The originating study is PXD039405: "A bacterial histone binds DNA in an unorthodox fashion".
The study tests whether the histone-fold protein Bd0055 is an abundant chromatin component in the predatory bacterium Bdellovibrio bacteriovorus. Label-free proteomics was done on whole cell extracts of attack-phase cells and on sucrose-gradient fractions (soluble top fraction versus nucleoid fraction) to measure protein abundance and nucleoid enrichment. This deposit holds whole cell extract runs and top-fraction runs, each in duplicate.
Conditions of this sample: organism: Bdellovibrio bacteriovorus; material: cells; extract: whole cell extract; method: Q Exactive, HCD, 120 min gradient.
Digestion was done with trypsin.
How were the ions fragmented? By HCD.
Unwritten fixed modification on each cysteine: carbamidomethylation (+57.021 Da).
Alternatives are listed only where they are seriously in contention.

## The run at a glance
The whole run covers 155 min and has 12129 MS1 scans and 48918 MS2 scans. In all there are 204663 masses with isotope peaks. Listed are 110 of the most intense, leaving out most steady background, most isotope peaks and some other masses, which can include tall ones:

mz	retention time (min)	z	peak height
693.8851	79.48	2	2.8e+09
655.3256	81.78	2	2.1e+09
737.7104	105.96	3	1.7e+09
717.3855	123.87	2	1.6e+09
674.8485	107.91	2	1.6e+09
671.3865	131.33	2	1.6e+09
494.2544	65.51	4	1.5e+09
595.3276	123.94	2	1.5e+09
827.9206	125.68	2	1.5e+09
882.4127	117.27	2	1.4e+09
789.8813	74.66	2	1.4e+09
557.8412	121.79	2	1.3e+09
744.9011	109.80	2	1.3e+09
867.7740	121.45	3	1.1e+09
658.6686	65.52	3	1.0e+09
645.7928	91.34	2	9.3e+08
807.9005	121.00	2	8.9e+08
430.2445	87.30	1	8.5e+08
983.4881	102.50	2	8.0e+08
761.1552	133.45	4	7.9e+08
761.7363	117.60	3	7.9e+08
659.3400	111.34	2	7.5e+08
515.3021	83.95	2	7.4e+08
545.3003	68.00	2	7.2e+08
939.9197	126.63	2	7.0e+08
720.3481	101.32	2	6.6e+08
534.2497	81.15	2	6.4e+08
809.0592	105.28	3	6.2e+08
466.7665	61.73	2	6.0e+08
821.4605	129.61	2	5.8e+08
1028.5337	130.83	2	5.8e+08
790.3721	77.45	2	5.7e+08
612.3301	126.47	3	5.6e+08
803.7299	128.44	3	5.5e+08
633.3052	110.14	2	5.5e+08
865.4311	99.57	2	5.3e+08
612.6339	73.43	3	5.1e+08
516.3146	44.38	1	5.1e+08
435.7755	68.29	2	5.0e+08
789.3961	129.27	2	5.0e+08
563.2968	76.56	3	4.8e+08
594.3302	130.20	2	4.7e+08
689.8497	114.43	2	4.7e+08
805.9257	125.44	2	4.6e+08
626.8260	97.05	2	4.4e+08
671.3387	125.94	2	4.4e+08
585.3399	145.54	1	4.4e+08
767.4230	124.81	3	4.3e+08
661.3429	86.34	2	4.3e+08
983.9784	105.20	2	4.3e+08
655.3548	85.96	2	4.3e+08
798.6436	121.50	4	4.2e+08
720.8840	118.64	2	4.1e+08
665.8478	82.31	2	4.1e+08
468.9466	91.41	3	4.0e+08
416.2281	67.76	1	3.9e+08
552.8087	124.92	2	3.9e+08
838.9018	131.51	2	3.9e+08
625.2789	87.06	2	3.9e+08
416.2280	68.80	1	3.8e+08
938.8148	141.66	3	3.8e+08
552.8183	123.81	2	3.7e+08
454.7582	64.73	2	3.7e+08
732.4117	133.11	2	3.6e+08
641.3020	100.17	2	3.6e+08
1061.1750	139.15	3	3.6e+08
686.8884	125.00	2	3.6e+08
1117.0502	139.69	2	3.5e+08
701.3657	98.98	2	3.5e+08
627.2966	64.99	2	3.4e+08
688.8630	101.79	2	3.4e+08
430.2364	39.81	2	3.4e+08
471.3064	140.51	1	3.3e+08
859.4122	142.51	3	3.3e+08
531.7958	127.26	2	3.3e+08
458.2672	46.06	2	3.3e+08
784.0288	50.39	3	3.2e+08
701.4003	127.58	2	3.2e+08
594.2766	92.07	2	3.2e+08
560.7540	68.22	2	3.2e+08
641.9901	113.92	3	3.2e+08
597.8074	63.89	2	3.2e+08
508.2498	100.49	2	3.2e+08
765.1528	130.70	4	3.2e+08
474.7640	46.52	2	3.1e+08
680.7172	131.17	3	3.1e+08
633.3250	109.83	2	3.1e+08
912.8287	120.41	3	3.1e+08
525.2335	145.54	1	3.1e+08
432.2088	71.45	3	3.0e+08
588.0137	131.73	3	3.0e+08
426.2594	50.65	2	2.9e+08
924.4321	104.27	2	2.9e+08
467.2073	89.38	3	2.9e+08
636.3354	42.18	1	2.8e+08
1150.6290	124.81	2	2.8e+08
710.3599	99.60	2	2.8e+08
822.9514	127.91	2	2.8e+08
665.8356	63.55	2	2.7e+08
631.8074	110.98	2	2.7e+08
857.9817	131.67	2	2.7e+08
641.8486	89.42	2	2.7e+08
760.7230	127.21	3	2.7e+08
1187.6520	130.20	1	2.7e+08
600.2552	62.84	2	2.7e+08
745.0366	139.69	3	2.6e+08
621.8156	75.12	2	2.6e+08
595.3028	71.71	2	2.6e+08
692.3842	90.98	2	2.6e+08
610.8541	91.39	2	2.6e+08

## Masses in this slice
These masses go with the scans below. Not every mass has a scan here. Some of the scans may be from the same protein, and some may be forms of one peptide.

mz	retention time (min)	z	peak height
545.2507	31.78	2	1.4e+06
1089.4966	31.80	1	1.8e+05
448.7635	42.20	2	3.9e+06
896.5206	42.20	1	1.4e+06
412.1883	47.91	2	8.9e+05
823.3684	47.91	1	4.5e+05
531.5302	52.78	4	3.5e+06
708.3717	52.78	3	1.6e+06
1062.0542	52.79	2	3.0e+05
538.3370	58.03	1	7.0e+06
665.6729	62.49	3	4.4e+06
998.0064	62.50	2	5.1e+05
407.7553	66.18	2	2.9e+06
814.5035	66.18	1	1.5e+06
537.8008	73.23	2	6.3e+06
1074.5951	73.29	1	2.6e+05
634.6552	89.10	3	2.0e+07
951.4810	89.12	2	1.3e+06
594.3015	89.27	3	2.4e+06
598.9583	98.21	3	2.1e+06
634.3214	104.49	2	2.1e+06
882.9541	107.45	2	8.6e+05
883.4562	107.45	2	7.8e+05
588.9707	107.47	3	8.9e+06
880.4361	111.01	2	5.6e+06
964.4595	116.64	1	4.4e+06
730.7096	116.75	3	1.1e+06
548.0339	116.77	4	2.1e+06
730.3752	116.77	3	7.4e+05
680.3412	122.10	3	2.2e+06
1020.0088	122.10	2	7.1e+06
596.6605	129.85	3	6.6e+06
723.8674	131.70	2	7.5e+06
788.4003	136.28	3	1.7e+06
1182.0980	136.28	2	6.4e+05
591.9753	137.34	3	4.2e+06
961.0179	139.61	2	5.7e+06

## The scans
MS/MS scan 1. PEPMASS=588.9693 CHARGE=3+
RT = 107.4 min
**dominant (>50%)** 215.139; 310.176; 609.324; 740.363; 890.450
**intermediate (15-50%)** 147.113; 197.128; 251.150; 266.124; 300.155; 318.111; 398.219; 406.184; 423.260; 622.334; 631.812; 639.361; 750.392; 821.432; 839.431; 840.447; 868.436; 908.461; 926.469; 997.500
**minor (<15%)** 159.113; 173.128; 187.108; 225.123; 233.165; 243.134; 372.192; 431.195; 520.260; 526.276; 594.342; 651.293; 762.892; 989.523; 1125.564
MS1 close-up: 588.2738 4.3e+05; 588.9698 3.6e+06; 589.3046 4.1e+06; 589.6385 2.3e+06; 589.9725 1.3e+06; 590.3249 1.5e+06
Fragment matches:
y1 147.113
y2 310.176
y3 423.260
y5 609.324
y6 740.363
y9 997.500
y10 1125.564
y11²⁺ 631.812
b2 243.134
b8 926.469
b2-H2O 225.123
b3-H2O 372.192
b5-H2O 622.334
b6-H2O 750.392
b7-H2O 821.432
b8-H2O 908.461
a2 215.139
int SV-CO 159.113
int SV 187.108
int IH 251.150
int HQ 266.124
int GEI 300.155
int MGE 318.111
int FIH 398.219
int MGEI 431.195
int FIHQ 526.276
Match: ELFIHQASVMGEIYK (very high, 98%)
From: Ribonuclease PH (rph, Q6MJR9)

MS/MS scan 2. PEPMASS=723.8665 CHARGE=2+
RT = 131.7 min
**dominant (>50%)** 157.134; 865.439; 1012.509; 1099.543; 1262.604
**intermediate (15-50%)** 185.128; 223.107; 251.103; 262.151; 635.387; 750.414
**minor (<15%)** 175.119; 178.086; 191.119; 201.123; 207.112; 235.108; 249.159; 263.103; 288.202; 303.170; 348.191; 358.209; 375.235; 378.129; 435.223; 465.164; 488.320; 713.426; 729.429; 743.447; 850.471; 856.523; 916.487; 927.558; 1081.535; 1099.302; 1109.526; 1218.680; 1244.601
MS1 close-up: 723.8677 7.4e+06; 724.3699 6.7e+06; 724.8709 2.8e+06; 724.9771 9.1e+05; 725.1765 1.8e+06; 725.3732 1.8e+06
Fragment matches:
y1 175.119
y2 262.151
y3 375.235
y4 488.320
y5 635.387
y6 750.414
y7 865.439
y8 1012.509
y9 1099.543
y10 1262.604
b2 185.128
b3 348.191
b4 435.223
y3-NH3 358.209
y9-H2O 1081.535
y10-H2O 1244.601
a2 157.134
int IS 201.123
int SF-CO 207.112
int YS-CO 223.107
int SF 235.108
int YS 251.103
int FD 263.103
int FDD 378.129
int SFDD 465.164
Match: ALYSFDDFLISR (very high, 99%)
From: Putative hydrolase (Bd0407, Q6MQQ3)

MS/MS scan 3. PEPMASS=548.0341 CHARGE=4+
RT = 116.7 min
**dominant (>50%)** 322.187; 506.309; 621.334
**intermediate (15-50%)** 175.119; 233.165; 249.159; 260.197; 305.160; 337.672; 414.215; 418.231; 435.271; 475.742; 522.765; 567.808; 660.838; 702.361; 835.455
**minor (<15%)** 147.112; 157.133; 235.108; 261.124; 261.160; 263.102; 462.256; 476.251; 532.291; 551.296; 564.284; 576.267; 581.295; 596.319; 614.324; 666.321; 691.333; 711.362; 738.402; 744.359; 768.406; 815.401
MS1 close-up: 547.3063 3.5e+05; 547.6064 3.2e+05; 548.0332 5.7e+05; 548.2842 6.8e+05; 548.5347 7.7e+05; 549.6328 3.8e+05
Fragment matches:
y1 175.119
y2 322.187
y3 435.271
y4 506.309
y5 621.334
y6 768.406
b3 414.215
b9²⁺ 475.742
b10²⁺ 532.291
b11²⁺ 567.808
b12²⁺ 596.319
b13²⁺ 660.838
b14²⁺ 711.362
y2-NH3 305.160
b7-H2O 738.402
b14-H2O²⁺ 702.361
a2 249.159
int IF-CO 233.165
int FD-CO 235.108
int IF 261.160
int FD 263.102
Match: YIHSVGVGHLAGETFDAIFR (very high, 99%)
From: Putative hydrolase (Bd0407, Q6MQQ3)

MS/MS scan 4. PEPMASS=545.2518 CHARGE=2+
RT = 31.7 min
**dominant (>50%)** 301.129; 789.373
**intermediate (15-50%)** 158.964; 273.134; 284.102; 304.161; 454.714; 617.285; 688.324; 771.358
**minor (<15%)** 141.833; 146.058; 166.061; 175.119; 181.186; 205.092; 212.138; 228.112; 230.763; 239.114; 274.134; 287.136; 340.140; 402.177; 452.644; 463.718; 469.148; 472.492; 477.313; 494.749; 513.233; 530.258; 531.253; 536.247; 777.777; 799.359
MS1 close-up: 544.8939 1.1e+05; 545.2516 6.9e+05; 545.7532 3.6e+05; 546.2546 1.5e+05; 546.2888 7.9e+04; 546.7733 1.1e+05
Fragment matches:
y1 175.119
y2 304.161
y4 530.258
y5 617.285
y6 688.324
y7 789.373
y8²⁺ 463.718
b2 301.129
b3 402.177
y2-NH3 287.136
y4-NH3 513.233
y7-H2O 771.358
y8-H2O²⁺ 454.714
a2 273.134
precursor-H2O²⁺ 536.247
int HT 239.114
Match: YHTASPEER (very high, 99%)
From: Putative hydrolase (Bd0407, Q6MQQ3)

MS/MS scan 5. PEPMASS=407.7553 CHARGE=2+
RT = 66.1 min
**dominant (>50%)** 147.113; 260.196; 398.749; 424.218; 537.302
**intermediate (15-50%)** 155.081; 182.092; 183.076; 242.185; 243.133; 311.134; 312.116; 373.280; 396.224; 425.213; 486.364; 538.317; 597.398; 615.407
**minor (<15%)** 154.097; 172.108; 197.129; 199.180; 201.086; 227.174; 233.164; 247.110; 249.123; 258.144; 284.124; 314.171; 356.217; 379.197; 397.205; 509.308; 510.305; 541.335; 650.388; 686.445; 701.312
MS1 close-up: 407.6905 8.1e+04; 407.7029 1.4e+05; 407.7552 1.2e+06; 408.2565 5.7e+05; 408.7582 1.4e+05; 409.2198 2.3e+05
Fragment matches:
y1 147.113
y2 260.196
y3 373.280
y4 486.364
y5 615.407
y6 686.445
y2-H2O 242.185
y5-H2O 597.398
b2-H2O 182.092
b2-NH3 183.076
b3-H2O 311.134
b3-NH3 312.116
b4-H2O 424.218
b5-H2O 537.302
b6-H2O 650.388
a2 172.108
precursor-H2O²⁺ 398.749
int LI-CO 199.180
int AE 201.086
int LI 227.174
int EL 243.133
int AEL 314.171
int ELI 356.217
Match: QAELILK (very high, 99%)
From: Putative hydrolase (Bd0407, Q6MQQ3)

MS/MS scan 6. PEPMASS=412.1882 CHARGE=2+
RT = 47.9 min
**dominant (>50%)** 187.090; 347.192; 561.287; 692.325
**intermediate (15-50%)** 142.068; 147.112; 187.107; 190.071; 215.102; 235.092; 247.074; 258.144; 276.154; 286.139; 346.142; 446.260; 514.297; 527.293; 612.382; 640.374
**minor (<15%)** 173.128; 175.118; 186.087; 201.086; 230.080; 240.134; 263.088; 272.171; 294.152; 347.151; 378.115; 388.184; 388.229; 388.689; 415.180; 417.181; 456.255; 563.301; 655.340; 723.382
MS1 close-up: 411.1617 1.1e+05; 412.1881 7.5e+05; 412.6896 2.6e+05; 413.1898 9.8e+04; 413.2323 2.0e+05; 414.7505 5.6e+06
Fragment matches:
y1 147.112
y2 276.154
y3 347.192
y4 446.260
y5 561.287
y6 692.325
b2 263.088
b3 378.115
y2-H2O 258.144
a2 235.092
int DV-CO 187.107
int AE 201.086
int DV 215.102
int MD 247.074
int DVA 286.139
int MDV 346.142
int DVAE 415.180
int MDVA 417.181
Match: MMDVAEK (very high, 99%)
From: Ribonuclease PH (rph, Q6MJR9)

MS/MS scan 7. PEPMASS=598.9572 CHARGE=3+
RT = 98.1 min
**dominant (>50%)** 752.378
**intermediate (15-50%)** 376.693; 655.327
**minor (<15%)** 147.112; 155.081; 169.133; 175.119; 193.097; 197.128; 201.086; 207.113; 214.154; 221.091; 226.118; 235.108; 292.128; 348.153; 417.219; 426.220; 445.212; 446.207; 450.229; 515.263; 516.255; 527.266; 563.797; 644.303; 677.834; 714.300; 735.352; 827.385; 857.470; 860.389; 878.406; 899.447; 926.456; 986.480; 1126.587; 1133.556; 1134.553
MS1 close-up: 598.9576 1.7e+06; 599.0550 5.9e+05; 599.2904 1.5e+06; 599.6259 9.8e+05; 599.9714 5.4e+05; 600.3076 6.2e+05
Fragment matches:
y1 175.119
y3 426.220
y4 527.266
y6 655.327
y7 752.378
y7²⁺ 376.693
y8 899.447
y8²⁺ 450.229
y9 986.480
y10 1133.556
y7-NH3 735.352
b4-NH3 445.212
b5-H2O 515.263
b6-H2O 644.303
b8-H2O 878.406
a2 214.154
int PG 155.081
int GY-CO 193.097
int AE 201.086
int YA-CO 207.113
int GY 221.091
int PGA 226.118
int YA 235.108
int GYA 292.128
int AEF 348.153
y10 iso1 1134.553
Match: QLGYAEFSFPGATHNR (very high, 99%)
From: Putative hydrolase (Bd0407, Q6MQQ3)
Another precursor seems to contribute: MHPQYGLVIMNNHPNISDAIK, charge 4, m/z 598.80; its peaks: y1 147.112, b6 714.300, b7 827.385, y8 857.470, b8 926.456

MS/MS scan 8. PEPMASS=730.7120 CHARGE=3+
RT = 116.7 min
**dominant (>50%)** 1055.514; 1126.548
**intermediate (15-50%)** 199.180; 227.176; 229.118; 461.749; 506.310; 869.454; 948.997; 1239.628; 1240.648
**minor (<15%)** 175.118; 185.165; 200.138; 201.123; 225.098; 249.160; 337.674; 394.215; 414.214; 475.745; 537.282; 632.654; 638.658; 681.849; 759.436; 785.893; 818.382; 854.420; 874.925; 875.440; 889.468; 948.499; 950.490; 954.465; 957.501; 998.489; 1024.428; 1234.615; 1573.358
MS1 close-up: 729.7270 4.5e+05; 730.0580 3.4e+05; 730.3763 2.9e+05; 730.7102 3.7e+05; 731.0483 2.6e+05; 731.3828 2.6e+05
Fragment matches:
y1 175.118
y4 506.310
y7 869.454
y8 998.489
y9 1055.514
y10 1126.548
y11 1239.628
b3 414.214
b9 950.490
b9²⁺ 475.745
a2 249.160
int HS 225.098
Match: YIHSVGVGHLAGETFDAIFR as its M+1 isotope (high, 90%)
From: Putative hydrolase (Bd0407, Q6MQQ3)

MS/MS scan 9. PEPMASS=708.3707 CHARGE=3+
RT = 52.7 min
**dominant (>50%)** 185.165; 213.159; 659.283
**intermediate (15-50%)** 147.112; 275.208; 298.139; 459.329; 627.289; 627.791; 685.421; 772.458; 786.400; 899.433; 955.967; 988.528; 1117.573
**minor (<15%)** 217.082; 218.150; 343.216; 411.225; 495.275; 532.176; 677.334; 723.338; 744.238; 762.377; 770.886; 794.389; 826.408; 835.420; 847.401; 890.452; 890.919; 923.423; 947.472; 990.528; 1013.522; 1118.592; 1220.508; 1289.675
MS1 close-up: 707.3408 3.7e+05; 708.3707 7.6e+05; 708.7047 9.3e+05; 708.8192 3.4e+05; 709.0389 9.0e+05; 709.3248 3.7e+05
Fragment matches:
y1 147.112
y2 275.208
y4 459.329
y6 685.421
y6²⁺ 343.216
y7 772.458
y9 988.528
y10 1117.573
y14²⁺ 770.886
y16²⁺ 899.433
y17²⁺ 955.967
b2 213.159
y14-NH3²⁺ 762.377
y15-NH3²⁺ 826.408
y16-NH3²⁺ 890.919
y17-NH3²⁺ 947.472
a2 185.165
int ES 217.082
int PEA 298.139
int PEAI 411.225
Match: VLIEQHNTAESESPEAIKK (very high, 99%)
From: Putative hydrolase (Bd0407, Q6MQQ3)

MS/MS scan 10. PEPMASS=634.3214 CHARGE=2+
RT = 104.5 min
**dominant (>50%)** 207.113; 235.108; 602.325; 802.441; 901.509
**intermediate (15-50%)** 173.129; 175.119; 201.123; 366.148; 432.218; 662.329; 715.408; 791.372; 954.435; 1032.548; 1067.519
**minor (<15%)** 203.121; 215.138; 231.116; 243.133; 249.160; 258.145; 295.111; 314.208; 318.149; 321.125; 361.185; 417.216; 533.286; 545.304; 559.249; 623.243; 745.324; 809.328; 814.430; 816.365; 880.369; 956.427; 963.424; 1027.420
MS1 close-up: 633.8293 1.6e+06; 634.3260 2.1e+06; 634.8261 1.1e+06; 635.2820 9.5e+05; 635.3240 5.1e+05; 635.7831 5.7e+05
Fragment matches:
y1 175.119
y4 533.286
y5 662.329
y6 791.372
y7 954.435
y8 1067.519
b2 201.123
b3 314.208
a2 173.129
Match: SIIYEEMLNR (very high, 99%)
From: Putative hydrolase (Bd0407, Q6MQQ3)

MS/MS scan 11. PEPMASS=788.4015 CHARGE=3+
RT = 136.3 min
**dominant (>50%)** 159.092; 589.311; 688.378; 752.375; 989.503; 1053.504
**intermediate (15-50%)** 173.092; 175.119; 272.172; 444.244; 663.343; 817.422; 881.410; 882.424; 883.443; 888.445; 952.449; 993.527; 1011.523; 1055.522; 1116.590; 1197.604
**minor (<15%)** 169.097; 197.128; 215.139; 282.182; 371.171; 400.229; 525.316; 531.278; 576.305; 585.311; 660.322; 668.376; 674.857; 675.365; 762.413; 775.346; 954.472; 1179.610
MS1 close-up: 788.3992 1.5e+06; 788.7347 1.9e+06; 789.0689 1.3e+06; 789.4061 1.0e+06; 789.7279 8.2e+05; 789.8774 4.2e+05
Fragment matches:
y1 175.119
y2 272.172
y5 589.311
y6 752.375
y7 881.410
y8 952.449
y9 1053.504
b2 169.097
b6 668.376
b11 1011.523
b12 1197.604
y5-CH4SO 525.316
y6-CH4SO 688.378
y7-CH4SO 817.422
y9-CH4SO 989.503
int TA 173.092
int IT-H2O 197.128
int IT 215.139
int PSW 371.171
Imm-W 159.092
Match: APSWLLGTGAGWITAEYGM(ox)LPR (very high, 99%)
From: Ribonuclease PH (rph, Q6MJR9)

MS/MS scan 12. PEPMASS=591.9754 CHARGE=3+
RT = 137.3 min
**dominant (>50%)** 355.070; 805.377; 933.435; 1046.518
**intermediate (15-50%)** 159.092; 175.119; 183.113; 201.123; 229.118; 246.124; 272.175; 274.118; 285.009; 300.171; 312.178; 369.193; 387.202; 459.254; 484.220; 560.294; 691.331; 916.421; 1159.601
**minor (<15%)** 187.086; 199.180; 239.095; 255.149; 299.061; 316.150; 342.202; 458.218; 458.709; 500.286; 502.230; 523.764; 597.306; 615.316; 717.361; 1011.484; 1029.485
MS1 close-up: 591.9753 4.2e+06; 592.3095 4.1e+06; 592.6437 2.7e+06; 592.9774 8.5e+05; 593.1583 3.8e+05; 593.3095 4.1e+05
Fragment matches:
y1 175.119
y2 312.178
y4 560.294
y5 691.331
y6 805.377
y7 933.435
y8 1046.518
y8²⁺ 523.764
y9 1159.601
b2 229.118
b3 342.202
b5 615.316
y7-H2O²⁺ 458.218
y7-NH3²⁺ 458.709
y8-NH3 1029.485
b5-H2O 597.306
a2 201.123
int SW-CO 246.124
int WL-CO 272.175
int SW 274.118
int WL 300.171
int DLS 316.150
int LSW-H2O 369.193
int LSW 387.202
int LSWL 500.286
int DLSW 502.230
Imm-W 159.092
Match: IDLSWLIQNMTFHR (very high, 99%)
From: Putative hydrolase (Bd0407, Q6MQQ3)

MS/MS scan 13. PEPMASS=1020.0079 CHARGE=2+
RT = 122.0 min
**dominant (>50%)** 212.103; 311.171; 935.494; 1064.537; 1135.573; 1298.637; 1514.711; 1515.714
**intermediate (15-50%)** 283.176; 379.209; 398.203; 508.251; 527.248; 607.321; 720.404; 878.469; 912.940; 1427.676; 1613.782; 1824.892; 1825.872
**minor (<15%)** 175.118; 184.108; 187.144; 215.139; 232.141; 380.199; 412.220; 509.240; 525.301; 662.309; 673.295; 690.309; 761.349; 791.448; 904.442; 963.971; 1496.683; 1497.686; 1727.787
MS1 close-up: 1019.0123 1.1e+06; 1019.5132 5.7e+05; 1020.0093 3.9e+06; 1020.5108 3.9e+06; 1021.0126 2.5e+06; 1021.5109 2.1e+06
Fragment matches:
y1 175.118
y2 232.141
y3 379.209
y4 508.251
y5 607.321
y6 720.404
y7 791.448
y8 878.469
y9 935.494
y10 1064.537
y11 1135.573
y12 1298.637
y13 1427.676
y14 1514.711
y15 1613.782
y17 1824.892
y17²⁺ 912.940
b2 215.139
b5 525.301
b8 904.442
y14-NH3 1497.686
a2 187.144
int PN-CO 184.108
int PN 212.103
int PNV 311.171
int PNVS 398.203
int TPNV 412.220
int PNVSE 527.248
int PNVSEY 690.309
y14 iso1 1515.714
Match: ITPNVSEYAEGSAIVEFGR (very high, 99%)
From: Ribonuclease PH (rph, Q6MJR9)

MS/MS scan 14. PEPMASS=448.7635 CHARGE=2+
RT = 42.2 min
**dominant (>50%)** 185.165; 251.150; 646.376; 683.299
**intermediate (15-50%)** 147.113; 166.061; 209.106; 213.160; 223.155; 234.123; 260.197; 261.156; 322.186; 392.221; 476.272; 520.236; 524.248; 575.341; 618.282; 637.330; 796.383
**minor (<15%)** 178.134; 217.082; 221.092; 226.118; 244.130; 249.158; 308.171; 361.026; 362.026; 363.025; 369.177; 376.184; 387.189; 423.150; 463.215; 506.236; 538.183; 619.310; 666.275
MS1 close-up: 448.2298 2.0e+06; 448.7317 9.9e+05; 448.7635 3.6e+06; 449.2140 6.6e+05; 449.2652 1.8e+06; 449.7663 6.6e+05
Fragment matches:
y1 147.113
y2 260.197
y4 476.272
y5 575.341
y6 646.376
y7²⁺ 392.221
b2 251.150
b3 322.186
b6 637.330
a2 223.155
int HAV 308.171
int AVSE 387.189
Match: LHAVSEIK (very high, 99%)
From: Ribonuclease PH (rph, Q6MJR9)
Another precursor seems to contribute: VLYGSDNK, charge 2, m/z 448.23; its peaks: b2 213.160, y2 261.156, y3 376.184, y4 463.215, y5 520.236, y6 683.299, y7 796.383

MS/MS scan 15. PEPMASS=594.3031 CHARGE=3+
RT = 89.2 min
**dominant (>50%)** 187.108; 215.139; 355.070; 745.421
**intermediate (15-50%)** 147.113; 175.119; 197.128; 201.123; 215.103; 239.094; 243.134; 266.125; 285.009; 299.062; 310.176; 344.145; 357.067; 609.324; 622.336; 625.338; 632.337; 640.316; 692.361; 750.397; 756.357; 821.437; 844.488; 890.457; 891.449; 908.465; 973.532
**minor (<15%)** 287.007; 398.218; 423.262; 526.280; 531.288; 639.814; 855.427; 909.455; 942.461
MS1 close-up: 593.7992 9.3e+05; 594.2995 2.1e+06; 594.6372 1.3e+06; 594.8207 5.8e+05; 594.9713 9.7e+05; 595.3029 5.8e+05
Relative to scan 1, the neutral mass is about 16.00 Da heavier. Shared peaks include that scan's b2, y1, y2, y3 and y5. Shifted by that mass, divided by the ion's charge: that scan's y6 to 756.357, y11²⁺ to 639.814.
Fragment matches:
y1 147.113
y2 310.176
y3 423.262
y5 609.324
y6 756.357
y7 855.427
y8 942.461
y11²⁺ 639.814
b2 243.134
y6-CH4SO 692.361
b5-H2O 622.336
b6-H2O 750.397
b7-H2O 821.437
b8-H2O 908.465
a2 215.139
int FIH 398.218
int FIHQ 526.280
y11²⁺ iso1 640.316
Match: ELFIHQASVM(ox)GEIYK (very high, 99%)
From: Ribonuclease PH (rph, Q6MJR9)

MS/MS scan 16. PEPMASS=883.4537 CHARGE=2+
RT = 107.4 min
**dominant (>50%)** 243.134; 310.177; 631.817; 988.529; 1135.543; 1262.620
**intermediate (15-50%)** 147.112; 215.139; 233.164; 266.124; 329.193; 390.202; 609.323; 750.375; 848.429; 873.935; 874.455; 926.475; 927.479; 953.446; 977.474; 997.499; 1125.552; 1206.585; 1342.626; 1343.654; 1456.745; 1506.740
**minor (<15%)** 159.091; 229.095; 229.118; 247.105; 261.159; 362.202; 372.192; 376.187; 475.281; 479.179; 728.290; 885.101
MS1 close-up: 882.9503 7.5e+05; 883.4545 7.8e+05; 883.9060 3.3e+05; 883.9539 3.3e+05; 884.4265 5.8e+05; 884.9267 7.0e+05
Fragment matches:
y1 147.112
y2 310.177
y5 609.323
y9 997.499
y10 1125.552
y11 1262.620
y11²⁺ 631.817
b2 243.134
b3 390.202
b8 926.475
b12 1342.626
b3-H2O 372.192
a2 215.139
a3 362.202
precursor-H2O²⁺ 873.935
int LF-CO 233.164
int LF 261.159
int HQ 266.124
b8 iso1 927.479
Match: ELFIHQASVMGEIYK as its M+1 isotope (moderate, 75%) or ELFIHQAAVM(ox)GEIYK as its M+1 isotope (very low, 25%)
Different peptides fit this precursor.
From: Ribonuclease PH (rph, Q6MJR9), if the peptide is right

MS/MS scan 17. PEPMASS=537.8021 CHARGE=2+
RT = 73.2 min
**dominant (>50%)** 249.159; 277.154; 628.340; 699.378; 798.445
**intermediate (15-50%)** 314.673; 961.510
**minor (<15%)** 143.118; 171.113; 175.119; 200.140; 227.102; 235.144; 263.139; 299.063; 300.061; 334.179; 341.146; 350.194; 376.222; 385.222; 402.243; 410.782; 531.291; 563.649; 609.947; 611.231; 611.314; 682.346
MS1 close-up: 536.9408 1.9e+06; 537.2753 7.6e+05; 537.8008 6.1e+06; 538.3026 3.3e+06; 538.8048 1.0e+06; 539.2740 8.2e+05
Fragment matches:
y1 175.119
y3 402.243
y4 531.291
y5 628.340
y5²⁺ 314.673
y6 699.378
y6²⁺ 350.194
y7 798.445
y8 961.510
b2 277.154
b3 376.222
y3-NH3 385.222
y5-NH3 611.314
y6-NH3 682.346
a2 249.159
int VA-CO 143.118
int VA 171.113
int PE 227.102
int YV-CO 235.144
int YV 263.139
int YVA 334.179
int PEN 341.146
Match: IYVAPENLR (very high, 99%)
From: Putative hydrolase (Bd0407, Q6MQQ3)

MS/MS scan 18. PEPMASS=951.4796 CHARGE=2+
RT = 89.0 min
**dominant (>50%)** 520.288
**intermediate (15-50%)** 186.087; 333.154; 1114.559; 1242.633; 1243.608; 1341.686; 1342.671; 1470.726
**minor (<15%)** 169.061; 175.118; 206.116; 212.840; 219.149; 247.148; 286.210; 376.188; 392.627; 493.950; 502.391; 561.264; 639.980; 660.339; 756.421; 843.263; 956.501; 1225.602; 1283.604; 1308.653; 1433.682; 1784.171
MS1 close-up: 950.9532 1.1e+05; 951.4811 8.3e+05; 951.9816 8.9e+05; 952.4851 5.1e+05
Fragment matches:
y1 175.118
y4 520.288
y6 756.421
y8 956.501
y10 1114.559
y11 1242.633
y12 1341.686
y13 1470.726
b2 186.087
b3 333.154
b5 561.264
b6 660.339
b12 1283.604
y11-NH3 1225.602
b2-NH3 169.061
int FVE 376.188
Match: GQFVEVQGTAEHVPFTR (very high, 99%)
From: Ribonuclease PH (rph, Q6MJR9)

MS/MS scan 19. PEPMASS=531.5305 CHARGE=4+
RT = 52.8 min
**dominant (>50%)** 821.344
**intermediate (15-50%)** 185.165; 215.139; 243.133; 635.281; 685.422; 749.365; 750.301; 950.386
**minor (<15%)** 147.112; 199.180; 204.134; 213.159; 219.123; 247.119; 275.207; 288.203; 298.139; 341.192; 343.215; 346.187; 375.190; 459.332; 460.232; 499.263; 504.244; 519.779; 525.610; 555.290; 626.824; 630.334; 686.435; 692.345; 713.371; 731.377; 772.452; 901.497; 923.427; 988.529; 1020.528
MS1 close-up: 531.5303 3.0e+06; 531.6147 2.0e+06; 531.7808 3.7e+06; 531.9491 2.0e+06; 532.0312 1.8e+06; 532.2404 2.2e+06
Same neutral mass as scan 9, in a different charge state and at about the same time. Shared peaks include that scan's b2, y1, y2, y4, y6, y6²⁺, y7 and y9.
Fragment matches:
y1 147.112
y2 275.207
y4 459.332
y6 685.422
y6²⁺ 343.215
y7 772.452
y8 901.497
y9 988.529
b2 213.159
a2 185.165
int PEA 298.139
Match: VLIEQHNTAESESPEAIKK (high, 90%)
From: Putative hydrolase (Bd0407, Q6MQQ3)
Another precursor seems to contribute: IEADMEEAR, charge 2, m/z 532.24; its peaks: b2 243.133, y4 504.244, y5 635.281, y7 821.344, y8 950.386

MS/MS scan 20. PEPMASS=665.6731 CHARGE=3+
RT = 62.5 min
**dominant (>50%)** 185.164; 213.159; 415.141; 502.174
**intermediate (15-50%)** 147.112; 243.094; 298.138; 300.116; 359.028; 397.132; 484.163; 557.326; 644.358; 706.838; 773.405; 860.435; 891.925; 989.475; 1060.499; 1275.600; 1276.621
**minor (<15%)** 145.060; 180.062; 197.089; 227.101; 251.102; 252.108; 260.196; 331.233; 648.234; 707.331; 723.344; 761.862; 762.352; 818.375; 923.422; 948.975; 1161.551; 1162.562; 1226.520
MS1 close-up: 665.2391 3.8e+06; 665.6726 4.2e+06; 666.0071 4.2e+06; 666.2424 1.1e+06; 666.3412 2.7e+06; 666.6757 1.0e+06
Compared with scan 9, this peptide measures about 128.09 Da lighter. Recurring here: scan 9's b2 and y1. Shifted by that mass: scan 9's y4 to 331.233 (y3 here), y6 to 557.326 (y5 here), y7 to 644.358 (y6 here), y9 to 860.435 (y8 here), y10 to 989.475 (y9 here).
Fragment matches:
y1 147.112
y2 260.196
y3 331.233
y5 557.326
y6 644.358
y7 773.405
y8 860.435
y9 989.475
y11 1161.551
y12 1275.600
y13²⁺ 706.838
y16²⁺ 891.925
b2 213.159
y14-H2O²⁺ 761.862
y14-NH3²⁺ 762.352
a2 185.164
int PE 227.101
int HN 252.108
int PEA 298.138
y11 iso1 1162.562
Match: VLIEQHNTAESESPEAIK (very high, 99%)
From: Putative hydrolase (Bd0407, Q6MQQ3)

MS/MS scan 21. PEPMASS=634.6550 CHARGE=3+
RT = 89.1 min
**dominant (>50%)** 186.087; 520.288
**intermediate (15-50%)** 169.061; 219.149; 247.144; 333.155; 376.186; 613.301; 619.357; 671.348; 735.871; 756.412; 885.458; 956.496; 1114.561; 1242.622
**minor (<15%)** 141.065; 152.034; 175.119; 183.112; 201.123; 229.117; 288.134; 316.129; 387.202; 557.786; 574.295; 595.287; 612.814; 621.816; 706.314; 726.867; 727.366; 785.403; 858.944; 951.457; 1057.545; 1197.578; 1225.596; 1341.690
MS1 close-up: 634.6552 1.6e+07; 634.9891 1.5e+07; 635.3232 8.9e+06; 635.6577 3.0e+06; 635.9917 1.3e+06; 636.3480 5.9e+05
Same neutral mass as scan 18, at another charge and at about the same time. The peaks in common include scan 18's b3, y1, y4, y6, y8, y10, y11 and y12.
Fragment matches:
y1 175.119
y4 520.288
y5 619.357
y6 756.412
y7 885.458
y8 956.496
y9 1057.545
y10 1114.561
y10²⁺ 557.786
y11 1242.622
y11²⁺ 621.816
y12 1341.690
y12²⁺ 671.348
y13²⁺ 735.871
y14²⁺ 785.403
y15²⁺ 858.944
b2 186.087
b3 333.155
y11-NH3 1225.596
y11-H2O²⁺ 612.814
y11-NH3²⁺ 613.301
y13-H2O²⁺ 726.867
b2-NH3 169.061
b3-NH3 316.129
int VE-CO 201.123
int FV-CO 219.149
int VE 229.117
int FV 247.144
int FVE 376.186
y13-H2O²⁺ iso1 727.366
Match: GQFVEVQGTAEHVPFTR (very high, 99%)
From: Ribonuclease PH (rph, Q6MJR9)

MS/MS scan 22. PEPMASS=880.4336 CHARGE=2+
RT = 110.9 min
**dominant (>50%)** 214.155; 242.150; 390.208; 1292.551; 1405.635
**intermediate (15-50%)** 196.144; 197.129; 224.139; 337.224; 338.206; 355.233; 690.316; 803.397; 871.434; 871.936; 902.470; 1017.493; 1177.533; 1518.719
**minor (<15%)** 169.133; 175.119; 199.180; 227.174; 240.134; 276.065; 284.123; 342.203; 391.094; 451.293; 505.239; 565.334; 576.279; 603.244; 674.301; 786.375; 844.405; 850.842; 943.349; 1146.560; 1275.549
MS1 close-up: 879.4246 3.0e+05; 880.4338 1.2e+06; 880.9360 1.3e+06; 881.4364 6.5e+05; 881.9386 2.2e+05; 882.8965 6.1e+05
Fragment matches:
y1 175.119
y4 390.208
y5 505.239
y6 576.279
y7 690.316
y8 803.397
y9 902.470
y10 1017.493
y11 1177.533
y12 1292.551
y13 1405.635
y14 1518.719
b2 242.150
b3 355.233
y8-NH3 786.375
b2-H2O 224.139
b3-H2O 337.224
b3-NH3 338.206
b4-NH3 451.293
b5-H2O 565.334
a2 214.155
precursor-H2O²⁺ 871.434
int II-CO 199.180
int II 227.174
int DC 276.065
int IID 342.203
int DCD 391.094
precursor-H2O²⁺ iso1 871.936
Match: QIIIDCDVLNADGGTR (very high, 99%)
From: Ribonuclease PH (rph, Q6MJR9)

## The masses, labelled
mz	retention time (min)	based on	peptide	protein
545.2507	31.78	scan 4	YHTASPEER	Putative hydrolase (Q6MQQ3)
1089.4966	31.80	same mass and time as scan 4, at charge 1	YHTASPEER	Putative hydrolase (Q6MQQ3)
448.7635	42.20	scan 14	LHAVSEIK	rph
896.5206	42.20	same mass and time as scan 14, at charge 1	LHAVSEIK	rph
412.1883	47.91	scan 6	MMDVAEK	rph
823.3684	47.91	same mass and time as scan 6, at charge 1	MMDVAEK	rph
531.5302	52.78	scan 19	VLIEQHNTAESESPEAIKK	Putative hydrolase (Q6MQQ3)
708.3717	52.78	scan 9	VLIEQHNTAESESPEAIKK	Putative hydrolase (Q6MQQ3)
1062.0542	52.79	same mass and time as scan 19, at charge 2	VLIEQHNTAESESPEAIKK	Putative hydrolase (Q6MQQ3)
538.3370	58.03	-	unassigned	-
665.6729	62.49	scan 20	VLIEQHNTAESESPEAIK	Putative hydrolase (Q6MQQ3)
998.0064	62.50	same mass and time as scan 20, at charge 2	VLIEQHNTAESESPEAIK	Putative hydrolase (Q6MQQ3)
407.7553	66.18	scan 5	QAELILK	Putative hydrolase (Q6MQQ3)
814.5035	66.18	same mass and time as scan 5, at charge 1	QAELILK	Putative hydrolase (Q6MQQ3)
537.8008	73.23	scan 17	IYVAPENLR	Putative hydrolase (Q6MQQ3)
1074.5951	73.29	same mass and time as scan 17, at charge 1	IYVAPENLR	Putative hydrolase (Q6MQQ3)
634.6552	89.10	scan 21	GQFVEVQGTAEHVPFTR	rph
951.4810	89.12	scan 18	GQFVEVQGTAEHVPFTR	rph
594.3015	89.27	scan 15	ELFIHQASVM(ox)GEIYK	rph
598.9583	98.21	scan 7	QLGYAEFSFPGATHNR	Putative hydrolase (Q6MQQ3)
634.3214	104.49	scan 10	SIIYEEMLNR	Putative hydrolase (Q6MQQ3)
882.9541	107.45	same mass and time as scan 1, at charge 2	ELFIHQASVMGEIYK	rph
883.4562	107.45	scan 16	ELFIHQASVMGEIYK as its M+1 isotope (uncertain)	rph, if the peptide is right
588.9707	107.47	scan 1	ELFIHQASVMGEIYK	rph
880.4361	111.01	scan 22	QIIIDCDVLNADGGTR	rph
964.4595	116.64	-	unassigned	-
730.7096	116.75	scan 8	YIHSVGVGHLAGETFDAIFR as its M+1 isotope	Putative hydrolase (Q6MQQ3)
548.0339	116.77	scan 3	YIHSVGVGHLAGETFDAIFR	Putative hydrolase (Q6MQQ3)
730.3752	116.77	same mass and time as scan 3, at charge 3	YIHSVGVGHLAGETFDAIFR	Putative hydrolase (Q6MQQ3)
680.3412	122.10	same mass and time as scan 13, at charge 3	ITPNVSEYAEGSAIVEFGR	rph
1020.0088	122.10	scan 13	ITPNVSEYAEGSAIVEFGR	rph
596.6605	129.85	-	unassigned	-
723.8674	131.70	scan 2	ALYSFDDFLISR	Putative hydrolase (Q6MQQ3)
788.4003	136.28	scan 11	APSWLLGTGAGWITAEYGM(ox)LPR	rph
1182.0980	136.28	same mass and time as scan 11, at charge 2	APSWLLGTGAGWITAEYGM(ox)LPR	rph
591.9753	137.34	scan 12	IDLSWLIQNMTFHR	Putative hydrolase (Q6MQQ3)
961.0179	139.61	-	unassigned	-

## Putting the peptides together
- Scans 1, 6, 11, 13, 14, 15, 18, 21 and 22: 7 peptides of Ribonuclease PH (rph, Q6MJR9). These scans cover residues 16-34, 47-68, 109-124, 142-149, 193-209, 215-221 and 225-239 of its 243 residues. Scan 16 may belong here too.
- Scans 2, 3, 4, 5, 7, 8, 9, 10, 12, 17, 19 and 20: 10 peptides of Putative hydrolase (Bd0407, Q6MQQ3). These scans cover residues 34-69, 226-239, 252-263, 276-285, 334-352, 373-381 and 419-434 of its 438 residues.